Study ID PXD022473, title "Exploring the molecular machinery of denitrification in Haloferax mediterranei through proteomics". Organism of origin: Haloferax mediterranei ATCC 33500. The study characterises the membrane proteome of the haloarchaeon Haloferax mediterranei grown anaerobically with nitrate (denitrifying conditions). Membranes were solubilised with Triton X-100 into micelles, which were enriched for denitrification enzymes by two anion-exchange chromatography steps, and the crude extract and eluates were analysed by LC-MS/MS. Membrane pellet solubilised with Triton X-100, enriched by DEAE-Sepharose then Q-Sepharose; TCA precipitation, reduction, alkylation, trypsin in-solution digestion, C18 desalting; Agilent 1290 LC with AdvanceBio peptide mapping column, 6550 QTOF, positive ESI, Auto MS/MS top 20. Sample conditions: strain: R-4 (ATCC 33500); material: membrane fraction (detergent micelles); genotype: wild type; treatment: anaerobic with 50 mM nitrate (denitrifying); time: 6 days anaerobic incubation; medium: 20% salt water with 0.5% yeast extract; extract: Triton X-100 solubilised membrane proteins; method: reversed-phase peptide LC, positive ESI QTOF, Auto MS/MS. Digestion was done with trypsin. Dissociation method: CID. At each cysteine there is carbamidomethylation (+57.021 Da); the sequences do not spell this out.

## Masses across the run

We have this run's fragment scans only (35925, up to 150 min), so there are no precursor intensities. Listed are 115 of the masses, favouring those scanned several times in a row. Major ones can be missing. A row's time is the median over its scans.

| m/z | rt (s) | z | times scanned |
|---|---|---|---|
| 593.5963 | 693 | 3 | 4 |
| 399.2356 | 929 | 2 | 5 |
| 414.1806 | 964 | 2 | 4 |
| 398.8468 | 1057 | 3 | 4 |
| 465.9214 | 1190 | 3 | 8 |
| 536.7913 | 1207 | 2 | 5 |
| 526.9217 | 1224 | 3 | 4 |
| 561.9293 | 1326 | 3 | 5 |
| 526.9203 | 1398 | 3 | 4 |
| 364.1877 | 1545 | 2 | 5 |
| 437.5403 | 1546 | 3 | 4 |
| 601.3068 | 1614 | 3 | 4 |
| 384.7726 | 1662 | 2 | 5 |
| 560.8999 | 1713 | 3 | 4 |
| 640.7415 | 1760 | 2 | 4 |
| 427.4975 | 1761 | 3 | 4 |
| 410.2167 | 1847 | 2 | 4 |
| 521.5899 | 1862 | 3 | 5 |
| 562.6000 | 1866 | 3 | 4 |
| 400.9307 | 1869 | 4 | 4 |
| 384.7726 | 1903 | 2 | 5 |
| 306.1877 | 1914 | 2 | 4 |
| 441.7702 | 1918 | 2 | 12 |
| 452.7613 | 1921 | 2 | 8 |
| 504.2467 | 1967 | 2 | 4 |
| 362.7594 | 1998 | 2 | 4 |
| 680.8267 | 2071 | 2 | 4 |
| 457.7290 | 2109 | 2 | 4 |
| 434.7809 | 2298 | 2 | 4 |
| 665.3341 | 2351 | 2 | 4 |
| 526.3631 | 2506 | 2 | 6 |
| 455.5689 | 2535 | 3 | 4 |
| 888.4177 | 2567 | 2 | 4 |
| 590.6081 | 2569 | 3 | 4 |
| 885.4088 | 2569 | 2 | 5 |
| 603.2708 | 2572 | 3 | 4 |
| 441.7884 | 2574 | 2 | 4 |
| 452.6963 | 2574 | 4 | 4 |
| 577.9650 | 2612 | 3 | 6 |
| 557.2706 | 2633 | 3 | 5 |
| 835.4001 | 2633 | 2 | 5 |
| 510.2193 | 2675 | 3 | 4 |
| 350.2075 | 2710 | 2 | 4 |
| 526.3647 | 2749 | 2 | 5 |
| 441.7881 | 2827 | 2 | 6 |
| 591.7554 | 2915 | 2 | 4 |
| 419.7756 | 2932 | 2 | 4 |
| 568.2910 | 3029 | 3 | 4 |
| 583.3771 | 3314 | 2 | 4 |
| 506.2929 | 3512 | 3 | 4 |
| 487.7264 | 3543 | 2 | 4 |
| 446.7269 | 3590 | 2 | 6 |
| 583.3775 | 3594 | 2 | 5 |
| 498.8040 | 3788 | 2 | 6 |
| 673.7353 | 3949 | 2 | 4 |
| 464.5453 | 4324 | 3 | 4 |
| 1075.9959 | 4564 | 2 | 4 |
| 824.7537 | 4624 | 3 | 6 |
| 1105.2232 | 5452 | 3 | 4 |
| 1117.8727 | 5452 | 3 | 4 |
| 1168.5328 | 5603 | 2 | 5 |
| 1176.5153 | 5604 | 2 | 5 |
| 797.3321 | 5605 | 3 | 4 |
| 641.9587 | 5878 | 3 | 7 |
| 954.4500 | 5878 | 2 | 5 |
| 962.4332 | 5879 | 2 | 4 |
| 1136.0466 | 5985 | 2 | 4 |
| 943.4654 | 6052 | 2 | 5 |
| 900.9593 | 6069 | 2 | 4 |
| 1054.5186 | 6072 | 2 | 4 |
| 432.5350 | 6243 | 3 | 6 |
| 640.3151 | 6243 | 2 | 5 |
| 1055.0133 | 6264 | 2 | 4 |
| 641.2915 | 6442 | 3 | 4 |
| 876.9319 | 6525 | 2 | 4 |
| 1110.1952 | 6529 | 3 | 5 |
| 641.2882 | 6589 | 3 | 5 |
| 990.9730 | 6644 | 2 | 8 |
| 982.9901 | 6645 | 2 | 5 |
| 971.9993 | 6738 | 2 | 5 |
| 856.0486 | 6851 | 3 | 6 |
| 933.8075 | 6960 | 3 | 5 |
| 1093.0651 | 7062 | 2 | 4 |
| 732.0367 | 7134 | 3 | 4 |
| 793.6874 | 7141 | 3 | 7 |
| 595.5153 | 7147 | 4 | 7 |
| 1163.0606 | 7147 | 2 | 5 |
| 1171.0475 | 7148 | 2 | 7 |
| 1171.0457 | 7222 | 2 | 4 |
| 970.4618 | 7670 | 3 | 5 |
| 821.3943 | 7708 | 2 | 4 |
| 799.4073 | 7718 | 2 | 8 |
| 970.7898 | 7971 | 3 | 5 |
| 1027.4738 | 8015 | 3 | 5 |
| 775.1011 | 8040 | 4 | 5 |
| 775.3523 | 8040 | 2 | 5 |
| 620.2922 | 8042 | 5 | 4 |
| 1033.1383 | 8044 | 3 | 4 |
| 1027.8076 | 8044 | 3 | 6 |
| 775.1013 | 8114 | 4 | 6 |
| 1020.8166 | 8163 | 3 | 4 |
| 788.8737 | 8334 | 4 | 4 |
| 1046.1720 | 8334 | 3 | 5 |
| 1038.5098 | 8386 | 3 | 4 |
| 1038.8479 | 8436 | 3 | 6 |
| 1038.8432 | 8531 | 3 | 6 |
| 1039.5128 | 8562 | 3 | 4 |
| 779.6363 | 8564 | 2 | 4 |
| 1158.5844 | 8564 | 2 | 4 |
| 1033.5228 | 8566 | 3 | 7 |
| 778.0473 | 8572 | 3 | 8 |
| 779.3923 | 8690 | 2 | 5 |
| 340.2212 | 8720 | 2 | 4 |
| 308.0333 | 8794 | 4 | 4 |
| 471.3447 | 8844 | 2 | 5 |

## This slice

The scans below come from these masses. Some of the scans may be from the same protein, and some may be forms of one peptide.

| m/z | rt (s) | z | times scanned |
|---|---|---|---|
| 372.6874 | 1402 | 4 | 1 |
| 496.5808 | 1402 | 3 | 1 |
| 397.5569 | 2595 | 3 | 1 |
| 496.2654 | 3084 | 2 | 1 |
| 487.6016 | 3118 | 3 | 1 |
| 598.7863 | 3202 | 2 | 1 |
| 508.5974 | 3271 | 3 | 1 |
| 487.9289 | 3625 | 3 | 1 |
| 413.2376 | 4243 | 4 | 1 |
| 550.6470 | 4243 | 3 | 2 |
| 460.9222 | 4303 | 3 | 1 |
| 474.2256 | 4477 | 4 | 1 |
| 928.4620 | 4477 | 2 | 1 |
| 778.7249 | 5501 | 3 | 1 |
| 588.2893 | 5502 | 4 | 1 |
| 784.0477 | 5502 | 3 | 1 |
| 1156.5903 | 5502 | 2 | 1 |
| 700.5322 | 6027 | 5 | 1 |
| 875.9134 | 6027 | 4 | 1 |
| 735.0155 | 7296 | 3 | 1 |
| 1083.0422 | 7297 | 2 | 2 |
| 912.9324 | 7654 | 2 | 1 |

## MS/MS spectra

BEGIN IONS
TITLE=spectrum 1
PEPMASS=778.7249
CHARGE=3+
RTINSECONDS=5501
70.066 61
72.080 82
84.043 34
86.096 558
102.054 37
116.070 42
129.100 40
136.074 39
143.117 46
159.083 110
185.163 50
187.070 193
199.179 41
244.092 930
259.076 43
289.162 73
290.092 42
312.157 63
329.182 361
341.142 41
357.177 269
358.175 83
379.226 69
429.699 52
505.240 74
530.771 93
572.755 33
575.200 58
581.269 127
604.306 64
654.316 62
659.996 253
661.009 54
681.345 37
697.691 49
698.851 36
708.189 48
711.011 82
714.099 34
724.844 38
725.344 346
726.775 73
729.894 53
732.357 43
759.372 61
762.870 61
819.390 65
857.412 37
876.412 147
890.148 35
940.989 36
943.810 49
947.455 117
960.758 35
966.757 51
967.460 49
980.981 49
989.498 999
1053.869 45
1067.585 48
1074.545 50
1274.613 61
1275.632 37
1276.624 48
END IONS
What it could be: {"DAGLPENITVEIIAGSQVTDNR, carrying a sodium ion in place of a proton (+21.982 Da) at an undetermined site": "probable"}
From: Extracellular solute-binding protein (rbsB-2, I3R826)
Annotated peaks:
m/z 289.162: y2 +NR
m/z 505.240: y4 +TD
m/z 604.306: y5 +V
m/z 732.357: y6 +Q
m/z 819.390: y7 +S
m/z 876.412: y8 +G
m/z 947.455: y9 +A
m/z 530.771: y10++ +I
m/z 989.498: y18++
m/z 697.691: y19+++ +L
m/z 1074.545: y20++ +G
m/z 187.070: b2 +DA
m/z 244.092: b3 +G
m/z 357.177: b4 +L
m/z 1274.613: b12
m/z 358.175: y6-NH3++
m/z 429.699: y8-H2O++
m/z 980.981: y18-NH3++
m/z 329.182: a4
m/z 70.066: imm. P
m/z 72.080: imm. V
m/z 84.043: imm. E-H2O
m/z 86.096: imm. L/I
m/z 102.054: imm. E

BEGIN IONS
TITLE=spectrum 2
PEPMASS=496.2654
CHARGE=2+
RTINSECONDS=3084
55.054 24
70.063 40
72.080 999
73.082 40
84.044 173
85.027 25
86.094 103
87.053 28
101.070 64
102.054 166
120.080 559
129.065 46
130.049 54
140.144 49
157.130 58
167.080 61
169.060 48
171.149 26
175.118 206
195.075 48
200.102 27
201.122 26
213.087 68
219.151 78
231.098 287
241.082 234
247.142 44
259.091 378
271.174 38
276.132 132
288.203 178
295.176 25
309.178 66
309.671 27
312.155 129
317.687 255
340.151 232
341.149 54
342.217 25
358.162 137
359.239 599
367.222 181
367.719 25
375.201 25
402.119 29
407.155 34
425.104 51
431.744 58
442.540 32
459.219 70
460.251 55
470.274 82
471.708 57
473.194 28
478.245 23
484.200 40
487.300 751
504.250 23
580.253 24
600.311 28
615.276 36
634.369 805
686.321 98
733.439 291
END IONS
What it could be: {"EEVFQALR": "confident"}
From: Extracellular solute-binding protein (rbsB-2, I3R826)
Annotated peaks:
m/z 175.118: y1 +R
m/z 288.203: y2 +L
m/z 359.239: y3 +A
m/z 487.300: y4 +Q
m/z 634.369: y5 +F
m/z 317.687: y5++
m/z 733.439: y6 +V
m/z 367.222: y6++
m/z 431.744: y7++ +E
m/z 259.091: b2 +EE
m/z 358.162: b3 +V
m/z 271.174: y2-NH3
m/z 342.217: y3-NH3
m/z 470.274: y4-NH3
m/z 309.178: y5-NH3++
m/z 241.082: b2-H2O
m/z 340.151: b3-H2O
m/z 615.276: b5-H2O
m/z 686.321: b6-H2O
m/z 102.054: a1
m/z 231.098: a2
m/z 200.102: QA internal
m/z 276.132: FQ internal
m/z 375.201: VFQ internal
m/z 504.250: EVFQ internal
m/z 72.080: imm. V
m/z 84.044: imm. E-H2O
m/z 86.094: imm. L/I
m/z 101.070: imm. Q
m/z 120.080: imm. F
m/z 73.082: imm. V isotope

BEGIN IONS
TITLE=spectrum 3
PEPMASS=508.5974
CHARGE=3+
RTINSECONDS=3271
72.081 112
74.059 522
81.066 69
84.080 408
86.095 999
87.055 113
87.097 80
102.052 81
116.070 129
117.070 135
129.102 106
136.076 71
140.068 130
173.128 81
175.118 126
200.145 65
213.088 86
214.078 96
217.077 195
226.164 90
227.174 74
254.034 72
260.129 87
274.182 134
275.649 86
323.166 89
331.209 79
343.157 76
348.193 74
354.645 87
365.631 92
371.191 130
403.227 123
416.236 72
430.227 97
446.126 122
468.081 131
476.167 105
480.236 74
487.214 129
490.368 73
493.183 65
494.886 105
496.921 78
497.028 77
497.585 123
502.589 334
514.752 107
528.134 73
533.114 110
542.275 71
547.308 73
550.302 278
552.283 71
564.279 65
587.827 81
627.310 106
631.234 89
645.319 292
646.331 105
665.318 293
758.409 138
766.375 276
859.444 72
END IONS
What it could be: {"KLDSGGSLTDFEVR": "confident"}
From: Hemerythrin HHE cation binding region (HFX_5144, I3R9R8)
Annotated peaks:
m/z 175.118: y1 +R
m/z 274.182: y2 +V
m/z 403.227: y3 +E
m/z 550.302: y4 +F
m/z 275.649: y4++
m/z 665.318: y5 +D
m/z 766.375: y6 +T
m/z 645.319: b7
m/z 323.166: b7++
m/z 758.409: b8 +L
m/z 859.444: b9 +T
m/z 430.227: b9++
m/z 627.310: b7-H2O
m/z 371.191: b8-NH3++
m/z 502.589: p-H2O+++
m/z 72.081: imm. V
m/z 74.059: imm. T
m/z 84.080: imm. K-NH3
m/z 86.095: imm. L/I
m/z 87.097: imm. L/I isotope

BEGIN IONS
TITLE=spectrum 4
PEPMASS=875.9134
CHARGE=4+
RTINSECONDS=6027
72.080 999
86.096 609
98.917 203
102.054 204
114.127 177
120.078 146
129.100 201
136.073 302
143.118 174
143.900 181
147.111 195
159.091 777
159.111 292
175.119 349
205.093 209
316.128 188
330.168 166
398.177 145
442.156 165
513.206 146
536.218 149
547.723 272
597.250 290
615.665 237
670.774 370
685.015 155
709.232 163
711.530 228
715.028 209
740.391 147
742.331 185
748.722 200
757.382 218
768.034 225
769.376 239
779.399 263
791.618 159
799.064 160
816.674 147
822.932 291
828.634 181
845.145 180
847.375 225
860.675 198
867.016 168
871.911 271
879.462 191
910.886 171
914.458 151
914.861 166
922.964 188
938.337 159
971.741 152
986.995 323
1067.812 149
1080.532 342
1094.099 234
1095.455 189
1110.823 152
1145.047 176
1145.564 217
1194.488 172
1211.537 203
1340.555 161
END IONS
What it could be: unidentified

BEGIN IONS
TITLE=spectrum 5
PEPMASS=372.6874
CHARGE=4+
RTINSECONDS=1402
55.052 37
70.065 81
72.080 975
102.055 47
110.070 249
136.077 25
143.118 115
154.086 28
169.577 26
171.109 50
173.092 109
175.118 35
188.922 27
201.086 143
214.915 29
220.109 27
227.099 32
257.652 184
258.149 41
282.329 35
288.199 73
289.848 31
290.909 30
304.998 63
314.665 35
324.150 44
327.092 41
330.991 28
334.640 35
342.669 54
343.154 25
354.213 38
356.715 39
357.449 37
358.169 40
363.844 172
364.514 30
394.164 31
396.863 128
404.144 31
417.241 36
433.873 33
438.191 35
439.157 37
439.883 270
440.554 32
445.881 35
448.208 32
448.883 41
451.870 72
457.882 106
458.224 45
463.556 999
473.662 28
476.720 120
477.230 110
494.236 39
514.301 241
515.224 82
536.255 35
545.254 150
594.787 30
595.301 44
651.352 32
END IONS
What it could be: {"VAEVHGEDHPELR": "confident"}
From: Hemerythrin HHE cation binding region (HFX_5144, I3R9R8)
Annotated peaks:
m/z 175.118: y1 +R
m/z 288.199: y2 +L
m/z 417.241: y3 +E
m/z 514.301: y4 +P
m/z 257.652: y4++
m/z 651.352: y5 +H
m/z 448.208: y7++ +ED
m/z 476.720: y8++ +G
m/z 545.254: y9++ +H
m/z 363.844: y9+++
m/z 594.787: y10++ +V
m/z 396.863: y10+++
m/z 439.883: y11+++ +E
m/z 463.556: y12+++ +A
m/z 536.255: b10++
m/z 143.118: a2
m/z 173.092: AE-CO internal
m/z 201.086: AE internal
m/z 227.099: PE internal
m/z 439.157: HGED internal
m/z 70.065: imm. P
m/z 72.080: imm. V
m/z 102.055: imm. E
m/z 110.070: imm. H

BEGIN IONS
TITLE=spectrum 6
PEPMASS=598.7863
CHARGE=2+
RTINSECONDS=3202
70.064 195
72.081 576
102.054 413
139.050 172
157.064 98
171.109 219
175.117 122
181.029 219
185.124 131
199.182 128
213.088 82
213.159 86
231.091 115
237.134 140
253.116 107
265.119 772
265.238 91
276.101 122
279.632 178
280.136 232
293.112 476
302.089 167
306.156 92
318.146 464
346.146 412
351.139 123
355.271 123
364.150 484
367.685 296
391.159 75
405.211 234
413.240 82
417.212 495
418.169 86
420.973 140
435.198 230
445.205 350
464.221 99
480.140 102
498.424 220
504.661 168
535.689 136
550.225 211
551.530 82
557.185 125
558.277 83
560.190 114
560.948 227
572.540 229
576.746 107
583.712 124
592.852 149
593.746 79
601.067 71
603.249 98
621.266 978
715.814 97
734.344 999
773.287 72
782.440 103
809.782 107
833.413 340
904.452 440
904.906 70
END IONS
What it could be: {"EYAVLADEMR": "confident"}
From: Hemerythrin HHE cation binding region (HFX_5144, I3R9R8)
Annotated peaks:
m/z 175.117: y1 +R
m/z 306.156: y2 +M
m/z 435.198: y3 +E
m/z 550.225: y4 +D
m/z 621.266: y5 +A
m/z 734.344: y6 +L
m/z 367.685: y6++
m/z 833.413: y7 +V
m/z 417.212: y7++
m/z 904.452: y8 +A
m/z 293.112: b2 +EY
m/z 364.150: b3 +A
m/z 418.169: y3-NH3
m/z 603.249: y5-H2O
m/z 346.146: b3-H2O
m/z 445.205: b4-H2O
m/z 102.054: a1
m/z 265.119: a2
m/z 213.159: VL internal
m/z 72.081: imm. V

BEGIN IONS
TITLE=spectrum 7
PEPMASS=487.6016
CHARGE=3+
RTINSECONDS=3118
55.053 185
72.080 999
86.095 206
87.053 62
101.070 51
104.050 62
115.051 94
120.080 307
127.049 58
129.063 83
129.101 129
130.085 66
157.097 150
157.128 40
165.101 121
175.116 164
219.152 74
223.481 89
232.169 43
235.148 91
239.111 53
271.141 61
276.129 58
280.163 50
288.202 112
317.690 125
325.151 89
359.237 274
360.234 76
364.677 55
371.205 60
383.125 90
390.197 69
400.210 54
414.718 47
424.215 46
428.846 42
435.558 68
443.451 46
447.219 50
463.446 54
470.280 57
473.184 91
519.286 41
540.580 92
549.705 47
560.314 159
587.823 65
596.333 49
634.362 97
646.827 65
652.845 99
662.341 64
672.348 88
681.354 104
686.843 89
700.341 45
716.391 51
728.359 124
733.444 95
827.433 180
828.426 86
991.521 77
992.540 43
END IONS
Relative to scan 2, this peptide measures about 469.27 Da heavier. The peaks in common include scan 2's y1, y2, y3, y5, y5++ and y6. Shifted by that mass: scan 2's b2 to 728.359 (b7 here), b3 to 827.433 (b8 here).
What it could be: {"VGNAKEEVFQALR": "confident"}
From: Extracellular solute-binding protein (rbsB-2, I3R826)
Annotated peaks:
m/z 175.116: y1 +R
m/z 288.202: y2 +L
m/z 359.237: y3 +A
m/z 634.362: y5 +FQ
m/z 317.690: y5++
m/z 733.444: y6 +V
m/z 991.521: y8 +EE
m/z 560.314: y9++ +K
m/z 652.845: y11++ +NA
m/z 681.354: y12++ +G
m/z 157.097: b2 +VG
m/z 271.141: b3 +N
m/z 470.280: b5 +AK
m/z 728.359: b7 +EE
m/z 364.677: b7++
m/z 827.433: b8 +V
m/z 672.348: y12-H2O++
m/z 325.151: b4-NH3
m/z 129.101: a2
m/z 371.205: GNAK internal
m/z 72.080: imm. V
m/z 86.095: imm. L/I
m/z 101.070: imm. Q
m/z 120.080: imm. F

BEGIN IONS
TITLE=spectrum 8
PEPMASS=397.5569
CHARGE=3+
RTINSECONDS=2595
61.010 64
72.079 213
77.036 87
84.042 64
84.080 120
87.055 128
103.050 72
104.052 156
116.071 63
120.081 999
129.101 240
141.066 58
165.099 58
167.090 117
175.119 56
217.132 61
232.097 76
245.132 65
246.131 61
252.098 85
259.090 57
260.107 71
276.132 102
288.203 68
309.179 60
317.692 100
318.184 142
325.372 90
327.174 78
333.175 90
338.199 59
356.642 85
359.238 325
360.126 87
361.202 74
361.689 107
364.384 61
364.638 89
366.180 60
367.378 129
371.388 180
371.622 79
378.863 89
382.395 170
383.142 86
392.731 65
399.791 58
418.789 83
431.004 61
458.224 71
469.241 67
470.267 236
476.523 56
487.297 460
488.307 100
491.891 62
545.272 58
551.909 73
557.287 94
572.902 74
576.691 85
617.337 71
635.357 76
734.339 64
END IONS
Relative to scan 2, the neutral mass is about 199.13 Da heavier. Recurring here: scan 2's y1, y2, y3, y4 and y5++. Moved by the same mass: that scan's b2 to 458.224 (b4 here), b3 to 557.287 (b5 here).
What it could be: {"AKEEVFQALR": "confident"}
From: Extracellular solute-binding protein (rbsB-2, I3R826)
Annotated peaks:
m/z 175.119: y1 +R
m/z 288.203: y2 +L
m/z 359.238: y3 +A
m/z 487.297: y4 +Q
m/z 317.692: y5++ +F
m/z 458.224: b4
m/z 557.287: b5 +V
m/z 470.267: y4-NH3
m/z 617.337: y5-NH3
m/z 72.079: imm. V
m/z 84.080: imm. K-NH3
m/z 120.081: imm. F

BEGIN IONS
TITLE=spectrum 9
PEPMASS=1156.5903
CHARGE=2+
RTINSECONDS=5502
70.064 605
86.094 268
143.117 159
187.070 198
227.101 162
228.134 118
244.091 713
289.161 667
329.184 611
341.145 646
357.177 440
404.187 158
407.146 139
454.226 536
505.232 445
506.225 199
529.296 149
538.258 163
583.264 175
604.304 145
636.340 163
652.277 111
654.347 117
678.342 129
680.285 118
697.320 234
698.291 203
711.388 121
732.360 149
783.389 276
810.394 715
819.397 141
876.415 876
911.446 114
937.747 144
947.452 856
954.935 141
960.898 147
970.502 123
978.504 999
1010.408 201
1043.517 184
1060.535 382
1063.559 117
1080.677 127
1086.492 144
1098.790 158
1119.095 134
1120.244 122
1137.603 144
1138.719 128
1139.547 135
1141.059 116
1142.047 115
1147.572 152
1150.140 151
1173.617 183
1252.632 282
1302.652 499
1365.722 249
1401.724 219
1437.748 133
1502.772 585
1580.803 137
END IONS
Relative to scan 1, this peptide measures about 21.99 Da lighter. Recurring here: that scan's b4, y2, y4, y5, y6, y7, y8 and y9. Shifted by that mass, divided by the ion's charge: that scan's b12 to 1252.632, y18++ to 978.504, y20++ to 1063.559.
What it could be: {"DAGLPENITVEIIAGSQVTDNR": "confident"}
From: Extracellular solute-binding protein (rbsB-2, I3R826)
Annotated peaks:
m/z 289.161: y2 +NR
m/z 404.187: y3 +D
m/z 505.232: y4 +T
m/z 604.304: y5 +V
m/z 732.360: y6 +Q
m/z 819.397: y7 +S
m/z 876.415: y8 +G
m/z 947.452: y9 +A
m/z 1060.535: y10 +I
m/z 1173.617: y11 +I
m/z 1302.652: y12 +E
m/z 1401.724: y13 +V
m/z 1502.772: y14 +T
m/z 978.504: y18++
m/z 1063.559: y20++ +GL
m/z 187.070: b2 +DA
m/z 244.091: b3 +G
m/z 357.177: b4 +L
m/z 454.226: b5 +P
m/z 583.264: b6 +E
m/z 697.320: b7 +N
m/z 810.394: b8 +I
m/z 911.446: b9 +T
m/z 1139.547: b11 +VE
m/z 1252.632: b12 +I
m/z 1365.722: b13 +I
m/z 1580.803: b16 +AGS
m/z 1043.517: y10-NH3
m/z 680.285: b7-NH3
m/z 1147.572: p-H2O++
m/z 227.101: PE internal
m/z 228.134: NI internal
m/z 341.145: PEN internal
m/z 654.347: PENITV internal
m/z 70.064: imm. P
m/z 86.094: imm. L/I

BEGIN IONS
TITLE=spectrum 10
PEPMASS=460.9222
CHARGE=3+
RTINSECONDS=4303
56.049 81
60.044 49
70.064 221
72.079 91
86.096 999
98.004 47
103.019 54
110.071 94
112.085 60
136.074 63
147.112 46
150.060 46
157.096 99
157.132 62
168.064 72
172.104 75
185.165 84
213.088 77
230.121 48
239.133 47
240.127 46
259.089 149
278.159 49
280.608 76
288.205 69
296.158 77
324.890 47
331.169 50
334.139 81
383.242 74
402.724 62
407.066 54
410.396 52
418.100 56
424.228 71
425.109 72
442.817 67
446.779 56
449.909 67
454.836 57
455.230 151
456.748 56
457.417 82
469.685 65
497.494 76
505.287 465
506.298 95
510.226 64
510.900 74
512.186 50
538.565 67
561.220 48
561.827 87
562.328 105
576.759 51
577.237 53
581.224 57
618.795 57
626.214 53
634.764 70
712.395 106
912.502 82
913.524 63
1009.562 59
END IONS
What it could be: {"EELPSLESLVHK": "probable"}
From: Hemerythrin HHE cation binding region (HFX_5144, I3R9R8)
Annotated peaks:
m/z 147.112: y1 +K
m/z 383.242: y3 +VH
m/z 712.395: y6 +ESL
m/z 912.502: y8 +SL
m/z 1009.562: y9 +P
m/z 505.287: y9++
m/z 561.827: y10++ +L
m/z 259.089: b2 +EE
m/z 455.230: p-NH3+++
m/z 60.044: imm. S
m/z 70.064: imm. P
m/z 72.079: imm. V
m/z 86.096: imm. L/I
m/z 110.071: imm. H
m/z 562.328: y10++ isotope

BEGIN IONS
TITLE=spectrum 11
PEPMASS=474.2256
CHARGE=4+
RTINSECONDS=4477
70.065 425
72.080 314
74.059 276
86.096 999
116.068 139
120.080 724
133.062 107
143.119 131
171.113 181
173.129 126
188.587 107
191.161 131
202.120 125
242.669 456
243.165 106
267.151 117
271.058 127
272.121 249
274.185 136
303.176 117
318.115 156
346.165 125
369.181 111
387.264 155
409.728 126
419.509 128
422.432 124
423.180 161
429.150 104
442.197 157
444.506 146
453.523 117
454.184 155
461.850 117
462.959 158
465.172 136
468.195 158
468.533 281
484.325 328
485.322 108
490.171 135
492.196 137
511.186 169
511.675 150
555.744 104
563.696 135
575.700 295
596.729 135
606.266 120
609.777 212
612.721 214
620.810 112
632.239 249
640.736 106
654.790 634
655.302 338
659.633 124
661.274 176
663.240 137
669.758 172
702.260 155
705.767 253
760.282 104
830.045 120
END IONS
What it could be: unidentified

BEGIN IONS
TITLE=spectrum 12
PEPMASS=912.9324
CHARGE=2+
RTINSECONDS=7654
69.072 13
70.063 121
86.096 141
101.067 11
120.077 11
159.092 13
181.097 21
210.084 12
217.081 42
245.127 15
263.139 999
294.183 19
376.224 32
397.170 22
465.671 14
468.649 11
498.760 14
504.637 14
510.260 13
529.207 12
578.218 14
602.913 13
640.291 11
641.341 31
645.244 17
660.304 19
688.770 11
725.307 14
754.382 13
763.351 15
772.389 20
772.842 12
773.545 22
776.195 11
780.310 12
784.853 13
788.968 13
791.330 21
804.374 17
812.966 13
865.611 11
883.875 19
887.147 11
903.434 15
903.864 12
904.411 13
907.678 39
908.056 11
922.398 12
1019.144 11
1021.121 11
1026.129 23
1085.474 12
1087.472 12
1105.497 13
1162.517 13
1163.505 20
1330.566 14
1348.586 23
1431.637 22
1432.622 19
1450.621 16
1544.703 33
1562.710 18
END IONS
What it could be: {"SEPTLLMMDSGWTIPF": "confident"}
From: Extracellular solute-binding protein (rbsB-2, I3R826)
Annotated peaks:
m/z 263.139: y2 +PF
m/z 376.224: y3 +I
m/z 217.081: b2 +SE
m/z 641.341: b6
m/z 772.389: b7 +M
m/z 903.434: b8 +M
m/z 1105.497: b10 +DS
m/z 1162.517: b11 +G
m/z 1348.586: b12 +W
m/z 1562.710: b14 +TI
m/z 245.127: y2-H2O
m/z 397.170: b4-H2O
m/z 510.260: b5-H2O
m/z 754.382: b7-H2O
m/z 1087.472: b10-H2O
m/z 1330.566: b12-H2O
m/z 1431.637: b13-H2O
m/z 1544.703: b14-H2O
m/z 904.411: p-NH3++
m/z 70.063: imm. P
m/z 86.096: imm. L/I
m/z 159.092: imm. W

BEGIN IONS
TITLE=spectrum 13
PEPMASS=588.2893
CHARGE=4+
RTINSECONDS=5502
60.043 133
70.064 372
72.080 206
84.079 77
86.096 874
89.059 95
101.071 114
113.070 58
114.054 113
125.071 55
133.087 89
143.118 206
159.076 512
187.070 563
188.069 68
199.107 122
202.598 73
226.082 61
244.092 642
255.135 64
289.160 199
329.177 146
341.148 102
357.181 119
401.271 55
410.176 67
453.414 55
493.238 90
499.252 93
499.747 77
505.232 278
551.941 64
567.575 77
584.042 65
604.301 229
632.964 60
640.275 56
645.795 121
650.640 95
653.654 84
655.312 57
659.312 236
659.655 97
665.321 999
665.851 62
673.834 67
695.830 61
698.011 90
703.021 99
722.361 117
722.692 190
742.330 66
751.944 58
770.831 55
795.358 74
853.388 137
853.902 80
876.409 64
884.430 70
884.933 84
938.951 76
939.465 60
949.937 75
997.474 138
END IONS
What it could be: {"DAGLPENITVEIIAGSQVTDNR, carrying a potassium ion in place of a proton (+37.956 Da) at an undetermined site": "possible"}
From: Extracellular solute-binding protein (rbsB-2, I3R826), if the peptide is right
Annotated peaks:
m/z 289.160: y2 +NR
m/z 202.598: y3++ +D
m/z 505.232: y4 +T
m/z 604.301: y5 +V
m/z 876.409: y8 +GSQ
m/z 884.430: y16++
m/z 997.474: y18++ +PE
m/z 187.070: b2 +DA
m/z 244.092: b3 +G
m/z 357.181: b4 +L
m/z 226.082: b3-H2O
m/z 159.076: a2
m/z 493.238: VE[Cation:K]II internal
m/z 60.043: imm. S
m/z 70.064: imm. P
m/z 72.080: imm. V
m/z 86.096: imm. L/I
m/z 101.071: imm. Q
m/z 884.933: y16++ isotope

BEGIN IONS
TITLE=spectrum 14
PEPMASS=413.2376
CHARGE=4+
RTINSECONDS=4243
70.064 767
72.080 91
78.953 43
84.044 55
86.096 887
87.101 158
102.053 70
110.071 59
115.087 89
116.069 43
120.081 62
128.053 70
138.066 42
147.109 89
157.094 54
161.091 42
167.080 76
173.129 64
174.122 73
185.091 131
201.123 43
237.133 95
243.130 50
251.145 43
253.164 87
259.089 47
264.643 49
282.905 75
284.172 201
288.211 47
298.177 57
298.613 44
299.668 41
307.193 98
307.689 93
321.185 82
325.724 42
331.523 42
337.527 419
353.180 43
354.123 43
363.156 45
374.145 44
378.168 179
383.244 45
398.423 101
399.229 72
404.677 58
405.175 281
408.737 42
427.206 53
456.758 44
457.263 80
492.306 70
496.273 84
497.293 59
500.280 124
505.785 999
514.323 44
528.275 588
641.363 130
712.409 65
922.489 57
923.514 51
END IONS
Compared with scan 10, the neutral mass is about 269.18 Da heavier. Recurring here: scan 10's y3 and y6. Shifted by that mass: scan 10's b2 to 528.275 (b4 here).
What it could be: {"LREELPSLESLVHK": "confident"}
From: Hemerythrin HHE cation binding region (HFX_5144, I3R9R8)
Annotated peaks:
m/z 284.172: y2 +HK
m/z 383.244: y3 +V
m/z 712.409: y6 +ESL
m/z 456.758: y8++ +SL
m/z 399.229: b3 +LRE
m/z 528.275: b4 +E
m/z 264.643: b4++
m/z 641.363: b5 +L
m/z 321.185: b5++
m/z 496.273: y9-H2O++
m/z 253.164: b2-NH3
m/z 500.280: a4
m/z 408.737: p-H2O++++
m/z 173.129: SL-CO internal
m/z 185.091: PS internal
m/z 201.123: SL internal
m/z 237.133: VH internal
m/z 298.177: LPS internal
m/z 70.064: imm. P
m/z 72.080: imm. V
m/z 84.044: imm. E-H2O
m/z 86.096: imm. L/I
m/z 110.071: imm. H
m/z 87.101: imm. L/I isotope

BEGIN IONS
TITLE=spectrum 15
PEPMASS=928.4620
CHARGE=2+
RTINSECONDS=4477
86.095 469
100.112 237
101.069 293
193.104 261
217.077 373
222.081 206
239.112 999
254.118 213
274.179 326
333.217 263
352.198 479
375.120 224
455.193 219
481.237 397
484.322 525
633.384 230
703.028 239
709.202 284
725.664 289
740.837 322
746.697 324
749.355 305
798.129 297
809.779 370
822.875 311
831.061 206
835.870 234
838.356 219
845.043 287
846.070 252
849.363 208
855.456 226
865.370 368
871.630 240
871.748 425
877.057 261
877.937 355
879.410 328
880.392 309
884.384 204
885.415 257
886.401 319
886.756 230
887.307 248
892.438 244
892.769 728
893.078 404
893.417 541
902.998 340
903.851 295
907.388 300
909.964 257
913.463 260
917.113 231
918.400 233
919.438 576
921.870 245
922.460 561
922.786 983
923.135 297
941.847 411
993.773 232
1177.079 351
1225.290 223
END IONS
What it could be: {"THIEEEEDELFPIVR": "probable"}
From: Hemerythrin HHE cation binding region (HFX_5144, I3R9R8)
Annotated peaks:
m/z 484.322: y4
m/z 877.937: y14++
m/z 239.112: b2 +TH
m/z 352.198: b3 +I
m/z 481.237: b4 +E
m/z 919.438: p-H2O++
m/z 86.095: imm. L/I

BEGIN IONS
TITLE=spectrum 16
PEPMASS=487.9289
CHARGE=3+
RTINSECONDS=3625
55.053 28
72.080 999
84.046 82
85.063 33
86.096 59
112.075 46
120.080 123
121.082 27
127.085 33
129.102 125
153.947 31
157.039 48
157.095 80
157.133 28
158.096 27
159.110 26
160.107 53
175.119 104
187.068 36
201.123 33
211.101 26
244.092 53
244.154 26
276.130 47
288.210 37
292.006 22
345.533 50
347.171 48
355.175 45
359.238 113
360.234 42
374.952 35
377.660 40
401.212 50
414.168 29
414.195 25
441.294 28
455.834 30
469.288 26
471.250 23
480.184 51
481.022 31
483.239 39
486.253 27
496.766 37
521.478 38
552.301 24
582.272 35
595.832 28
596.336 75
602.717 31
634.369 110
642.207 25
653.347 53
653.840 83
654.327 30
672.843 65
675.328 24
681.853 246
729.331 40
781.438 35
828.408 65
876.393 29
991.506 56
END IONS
Compared with scan 7, the neutral mass is about 0.98 Da heavier. Shared peaks include scan 7's b2, y1, y3, y5 and y8. Moved by the same mass, divided by the ion's charge: scan 7's b5 to 471.250, b7 to 729.331, b8 to 828.408, y11++ to 653.347, y12++ to 681.853.
What it could be: {"VGN[Deamidated]AKEEVFQALR": "confident"}
From: Extracellular solute-binding protein (rbsB-2, I3R826)
Annotated peaks:
m/z 175.119: y1 +R
m/z 359.238: y3 +AL
m/z 244.154: y4++ +Q
m/z 634.369: y5 +F
m/z 991.506: y8 +EEV
m/z 595.832: y10++ +AK
m/z 653.347: y11++ +N[Deamidated]
m/z 681.853: y12++ +G
m/z 157.095: b2 +VG
m/z 471.250: b5 +N[Deamidated]AK
m/z 729.331: b7 +EE
m/z 828.408: b8 +V
m/z 469.288: y4-H2O
m/z 672.843: y12-H2O++
m/z 129.102: a2
m/z 244.092: GN[Deamidated]A internal
m/z 347.171: FQA internal
m/z 486.253: KEEV internal
m/z 72.080: imm. V
m/z 86.096: imm. L/I
m/z 120.080: imm. F
m/z 121.082: imm. F isotope

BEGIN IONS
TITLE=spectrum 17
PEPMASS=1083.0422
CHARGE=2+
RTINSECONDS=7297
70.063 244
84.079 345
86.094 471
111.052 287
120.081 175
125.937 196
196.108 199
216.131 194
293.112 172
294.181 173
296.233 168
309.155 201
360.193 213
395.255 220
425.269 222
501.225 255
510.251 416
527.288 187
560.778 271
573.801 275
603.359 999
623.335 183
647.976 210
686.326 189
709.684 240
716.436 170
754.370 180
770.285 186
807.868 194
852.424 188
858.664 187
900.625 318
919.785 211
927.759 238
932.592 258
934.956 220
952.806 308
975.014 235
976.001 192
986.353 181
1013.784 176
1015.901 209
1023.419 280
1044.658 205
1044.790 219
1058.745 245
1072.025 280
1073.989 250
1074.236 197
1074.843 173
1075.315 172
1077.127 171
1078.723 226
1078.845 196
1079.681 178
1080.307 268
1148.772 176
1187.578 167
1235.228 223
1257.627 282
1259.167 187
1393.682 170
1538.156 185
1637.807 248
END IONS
What it could be: {"SEPTLLMMDSGWTIPFIAR": "probable"}
From: Extracellular solute-binding protein (rbsB-2, I3R826)
Annotated peaks:
m/z 603.359: y5
m/z 716.436: y6 +I
m/z 1393.682: y12
m/z 1637.807: y14 +LM
m/z 510.251: b5-H2O
m/z 623.335: b6-H2O
m/z 754.370: b7-H2O
m/z 70.063: imm. P
m/z 86.094: imm. L/I
m/z 120.081: imm. F

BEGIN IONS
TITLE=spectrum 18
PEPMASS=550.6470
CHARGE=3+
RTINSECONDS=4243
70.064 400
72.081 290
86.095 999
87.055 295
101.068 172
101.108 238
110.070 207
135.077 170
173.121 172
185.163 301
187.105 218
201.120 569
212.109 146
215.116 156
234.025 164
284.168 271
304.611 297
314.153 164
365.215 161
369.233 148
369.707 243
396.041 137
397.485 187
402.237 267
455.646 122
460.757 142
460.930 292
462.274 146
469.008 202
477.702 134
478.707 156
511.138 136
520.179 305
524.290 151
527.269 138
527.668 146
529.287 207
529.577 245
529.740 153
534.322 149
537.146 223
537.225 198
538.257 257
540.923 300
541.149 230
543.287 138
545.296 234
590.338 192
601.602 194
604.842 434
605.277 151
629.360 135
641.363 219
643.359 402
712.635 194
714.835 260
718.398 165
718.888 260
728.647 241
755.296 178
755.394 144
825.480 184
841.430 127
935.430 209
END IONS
What it could be: {"LREELPSLESLVHK": "probable"}
From: Hemerythrin HHE cation binding region (HFX_5144, I3R9R8)
Annotated peaks:
m/z 284.168: y2 +HK
m/z 825.480: y7
m/z 641.363: b5
m/z 369.707: b6++ +P
m/z 460.757: b8-H2O++
m/z 70.064: imm. P
m/z 72.081: imm. V
m/z 86.095: imm. L/I
m/z 101.108: imm. K
m/z 110.070: imm. H

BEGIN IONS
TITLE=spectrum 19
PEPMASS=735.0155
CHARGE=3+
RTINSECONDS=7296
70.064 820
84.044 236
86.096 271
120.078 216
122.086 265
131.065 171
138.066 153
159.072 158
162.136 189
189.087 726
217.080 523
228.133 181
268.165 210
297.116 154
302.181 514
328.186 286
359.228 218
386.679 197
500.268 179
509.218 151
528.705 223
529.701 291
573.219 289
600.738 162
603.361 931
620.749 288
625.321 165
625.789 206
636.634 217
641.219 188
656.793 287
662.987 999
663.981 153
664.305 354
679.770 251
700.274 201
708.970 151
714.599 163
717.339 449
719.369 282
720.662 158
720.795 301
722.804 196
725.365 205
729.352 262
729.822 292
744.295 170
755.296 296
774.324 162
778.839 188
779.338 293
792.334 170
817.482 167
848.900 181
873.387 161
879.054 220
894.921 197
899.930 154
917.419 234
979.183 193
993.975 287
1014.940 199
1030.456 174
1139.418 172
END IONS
What it could be: no peptide assigned

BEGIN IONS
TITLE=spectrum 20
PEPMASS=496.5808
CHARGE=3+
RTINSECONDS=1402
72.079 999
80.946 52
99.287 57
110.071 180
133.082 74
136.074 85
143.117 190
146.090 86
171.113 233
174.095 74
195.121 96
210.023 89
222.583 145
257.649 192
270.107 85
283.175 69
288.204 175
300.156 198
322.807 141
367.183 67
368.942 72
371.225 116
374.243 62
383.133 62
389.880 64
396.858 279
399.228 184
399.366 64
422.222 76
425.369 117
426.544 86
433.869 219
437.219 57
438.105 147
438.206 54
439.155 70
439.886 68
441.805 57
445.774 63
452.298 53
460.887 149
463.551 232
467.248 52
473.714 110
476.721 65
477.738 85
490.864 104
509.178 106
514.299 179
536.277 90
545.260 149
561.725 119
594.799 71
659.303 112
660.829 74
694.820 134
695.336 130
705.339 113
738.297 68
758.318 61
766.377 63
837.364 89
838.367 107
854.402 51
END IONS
Same neutral mass as scan 5, in a different charge state and at about the same time. Shared peaks include that scan's y2, y4, y4++, y8++, y9++, y10++ and y12+++.
What it could be: {"VAEVHGEDHPELR": "confident"}
From: Hemerythrin HHE cation binding region (HFX_5144, I3R9R8)
Annotated peaks:
m/z 288.204: y2 +LR
m/z 514.299: y4 +PE
m/z 257.649: y4++
m/z 766.377: y6 +DH
m/z 476.721: y8++ +GE
m/z 545.260: y9++ +H
m/z 594.799: y10++ +V
m/z 659.303: y11++ +E
m/z 694.820: y12++ +A
m/z 463.551: y12+++
m/z 171.113: b2 +VA
m/z 300.156: b3 +E
m/z 399.228: b4 +V
m/z 536.277: b5 +H
m/z 837.364: b8 +GED
m/z 143.117: a2
m/z 371.225: a4
m/z 439.155: HGED internal
m/z 72.079: imm. V
m/z 110.071: imm. H

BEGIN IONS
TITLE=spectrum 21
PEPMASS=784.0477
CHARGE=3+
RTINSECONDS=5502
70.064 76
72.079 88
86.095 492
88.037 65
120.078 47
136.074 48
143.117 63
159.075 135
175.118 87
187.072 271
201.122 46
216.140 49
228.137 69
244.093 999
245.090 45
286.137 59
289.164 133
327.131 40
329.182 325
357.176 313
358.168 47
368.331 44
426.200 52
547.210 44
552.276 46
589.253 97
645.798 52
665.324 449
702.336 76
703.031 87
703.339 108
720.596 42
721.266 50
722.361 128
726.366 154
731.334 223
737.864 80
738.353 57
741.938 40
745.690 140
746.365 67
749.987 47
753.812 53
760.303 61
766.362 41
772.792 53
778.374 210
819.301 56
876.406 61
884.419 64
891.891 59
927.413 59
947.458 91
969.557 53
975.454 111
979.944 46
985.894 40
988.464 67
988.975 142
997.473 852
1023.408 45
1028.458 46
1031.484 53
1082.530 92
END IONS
What it could be: {"DAGLPENITVEIIAGSQVTDNR and a calcium ion in place of two protons (+37.947 Da), position not fixed by the fragments": "possible"}
From: Extracellular solute-binding protein (rbsB-2, I3R826), if the peptide is right
Annotated peaks:
m/z 175.118: y1 +R
m/z 289.164: y2 +N
m/z 876.406: y8
m/z 947.458: y9 +A
m/z 884.419: y16++
m/z 997.473: y18++ +PE
m/z 1082.530: y20++ +GL
m/z 187.072: b2 +DA
m/z 244.093: b3 +G
m/z 357.176: b4 +L
m/z 358.168: y6-NH3++
m/z 988.464: y18-H2O++
m/z 988.975: y18-NH3++
m/z 159.075: a2
m/z 329.182: a4
m/z 778.374: p-NH3+++
m/z 201.122: TV internal
m/z 70.064: imm. P
m/z 72.079: imm. V
m/z 86.095: imm. L/I

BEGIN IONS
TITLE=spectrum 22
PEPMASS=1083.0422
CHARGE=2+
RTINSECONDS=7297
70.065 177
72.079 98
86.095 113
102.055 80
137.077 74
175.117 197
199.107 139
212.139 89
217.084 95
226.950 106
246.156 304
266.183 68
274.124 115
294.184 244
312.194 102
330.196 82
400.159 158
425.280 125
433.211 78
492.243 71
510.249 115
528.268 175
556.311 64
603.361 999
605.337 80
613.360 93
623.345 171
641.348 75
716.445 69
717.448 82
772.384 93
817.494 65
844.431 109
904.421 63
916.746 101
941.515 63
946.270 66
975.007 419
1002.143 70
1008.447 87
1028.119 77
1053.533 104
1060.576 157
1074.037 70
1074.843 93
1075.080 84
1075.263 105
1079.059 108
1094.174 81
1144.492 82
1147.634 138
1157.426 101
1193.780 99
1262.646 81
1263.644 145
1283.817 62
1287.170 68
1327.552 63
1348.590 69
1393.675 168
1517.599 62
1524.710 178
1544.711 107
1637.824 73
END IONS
The same precursor as scan 17 and at about the same time. Shared peaks include scan 17's y5, y6, y12 and y14.
What it could be: {"SEPTLLMMDSGWTIPFIAR": "confident"}
From: Extracellular solute-binding protein (rbsB-2, I3R826)
Annotated peaks:
m/z 175.117: y1 +R
m/z 246.156: y2 +A
m/z 603.361: y5 +PFI
m/z 716.445: y6 +I
m/z 817.494: y7 +T
m/z 1060.576: y9 +GW
m/z 1147.634: y10 +S
m/z 1262.646: y11 +D
m/z 1393.675: y12 +M
m/z 1524.710: y13 +M
m/z 1637.824: y14 +L
m/z 975.007: y17++ +PTL
m/z 217.084: b2 +SE
m/z 528.268: b5 +PTL
m/z 641.348: b6 +L
m/z 772.384: b7 +M
m/z 1348.590: b12
m/z 510.249: b5-H2O
m/z 623.345: b6-H2O
m/z 1144.492: b11-H2O
m/z 1544.711: b14-H2O
m/z 613.360: a6
m/z 1074.037: p-H2O++
m/z 199.107: PT internal
m/z 312.194: PTL internal
m/z 70.065: imm. P
m/z 86.095: imm. L/I
m/z 102.055: imm. E

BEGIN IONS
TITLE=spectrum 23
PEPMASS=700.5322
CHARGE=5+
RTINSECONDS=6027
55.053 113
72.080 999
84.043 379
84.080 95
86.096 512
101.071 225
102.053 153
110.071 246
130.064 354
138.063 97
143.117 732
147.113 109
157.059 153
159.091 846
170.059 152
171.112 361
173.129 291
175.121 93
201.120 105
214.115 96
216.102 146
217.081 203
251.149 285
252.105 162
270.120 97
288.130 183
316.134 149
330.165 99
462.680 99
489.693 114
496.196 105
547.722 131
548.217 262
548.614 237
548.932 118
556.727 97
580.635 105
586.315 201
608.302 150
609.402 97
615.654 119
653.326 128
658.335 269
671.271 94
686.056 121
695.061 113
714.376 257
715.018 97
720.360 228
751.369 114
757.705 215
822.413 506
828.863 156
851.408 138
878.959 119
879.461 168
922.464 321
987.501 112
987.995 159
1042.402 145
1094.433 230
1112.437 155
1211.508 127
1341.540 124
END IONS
What it could be: {"AVQESHDEESVEWESLSELVNHIVSTHHDR": "probable"}
From: Hemerythrin HHE cation binding region (HFX_5144, I3R9R8)
Annotated peaks:
m/z 175.121: y1 +R
m/z 851.408: y7
m/z 608.302: y10++ +NHI
m/z 714.376: y12++ +LV
m/z 822.413: y14++ +SE
m/z 548.614: y14+++
m/z 878.959: y15++ +L
m/z 586.315: y15+++
m/z 922.464: y16++ +S
m/z 658.335: y17+++ +E
m/z 720.360: y18+++ +W
m/z 171.112: b2 +AV
m/z 1112.437: b10
m/z 556.727: b10++
m/z 1211.508: b11 +V
m/z 1094.433: b10-H2O
m/z 547.722: b10-H2O++
m/z 548.217: b10-NH3++
m/z 143.117: a2
m/z 217.081: ES internal
m/z 251.149: HI internal
m/z 330.165: ESL internal
m/z 72.080: imm. V
m/z 84.043: imm. E-H2O
m/z 86.096: imm. L/I
m/z 101.071: imm. Q
m/z 110.071: imm. H
m/z 159.091: imm. W
m/z 879.461: y15++ isotope

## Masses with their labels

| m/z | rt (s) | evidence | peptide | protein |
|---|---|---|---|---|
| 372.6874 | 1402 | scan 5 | VAEVHGEDHPELR | Hemerythrin HHE cation binding region (I3R9R8) |
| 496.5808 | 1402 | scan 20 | VAEVHGEDHPELR | Hemerythrin HHE cation binding region (I3R9R8) |
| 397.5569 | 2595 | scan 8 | AKEEVFQALR | rbsB-2 |
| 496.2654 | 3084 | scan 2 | EEVFQALR | rbsB-2 |
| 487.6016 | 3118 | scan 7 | VGNAKEEVFQALR | rbsB-2 |
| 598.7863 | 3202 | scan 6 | EYAVLADEMR | Hemerythrin HHE cation binding region (I3R9R8) |
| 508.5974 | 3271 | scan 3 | KLDSGGSLTDFEVR | Hemerythrin HHE cation binding region (I3R9R8) |
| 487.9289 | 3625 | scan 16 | VGN[Deamidated]AKEEVFQALR | rbsB-2 |
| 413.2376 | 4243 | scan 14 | LREELPSLESLVHK | Hemerythrin HHE cation binding region (I3R9R8) |
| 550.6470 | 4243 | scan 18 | LREELPSLESLVHK | Hemerythrin HHE cation binding region (I3R9R8) |
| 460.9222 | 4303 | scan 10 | EELPSLESLVHK | Hemerythrin HHE cation binding region (I3R9R8) |
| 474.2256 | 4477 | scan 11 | unknown | - |
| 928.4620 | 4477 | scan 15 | THIEEEEDELFPIVR | Hemerythrin HHE cation binding region (I3R9R8) |
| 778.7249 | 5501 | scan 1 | DAGLPENITVEIIAGSQVTDNR with a sodium ion in place of a proton (+21.982 Da) (unlocalised) | rbsB-2 |
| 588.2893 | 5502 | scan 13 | DAGLPENITVEIIAGSQVTDNR plus a potassium ion in place of a proton (+37.956 Da), site not determined (only a guess) | rbsB-2, if the peptide is right |
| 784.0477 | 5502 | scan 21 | DAGLPENITVEIIAGSQVTDNR and a calcium ion in place of two protons (+37.947 Da), position not fixed by the fragments (only a guess) | rbsB-2, if the peptide is right |
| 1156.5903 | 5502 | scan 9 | DAGLPENITVEIIAGSQVTDNR | rbsB-2 |
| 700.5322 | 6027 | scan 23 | AVQESHDEESVEWESLSELVNHIVSTHHDR | Hemerythrin HHE cation binding region (I3R9R8) |
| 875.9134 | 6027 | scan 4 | unknown | - |
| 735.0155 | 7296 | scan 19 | unknown | - |
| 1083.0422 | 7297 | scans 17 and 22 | SEPTLLMMDSGWTIPFIAR | rbsB-2 |
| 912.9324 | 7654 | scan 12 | SEPTLLMMDSGWTIPF | rbsB-2 |

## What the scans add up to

- Scans 1, 2, 7, 8, 9, 12, 16, 17 and 22: 6 peptides of Extracellular solute-binding protein (rbsB-2, I3R826). These scans cover residues 74-108 and 121-139 of its 511 residues. Scans 13 and 21 may belong here too.
- Scans 3, 5, 6, 10, 14, 15, 18, 20 and 23: 7 peptides of Hemerythrin HHE cation binding region (HFX_5144, I3R9R8). These scans cover residues 65-121 and 126-164 of its 241 residues.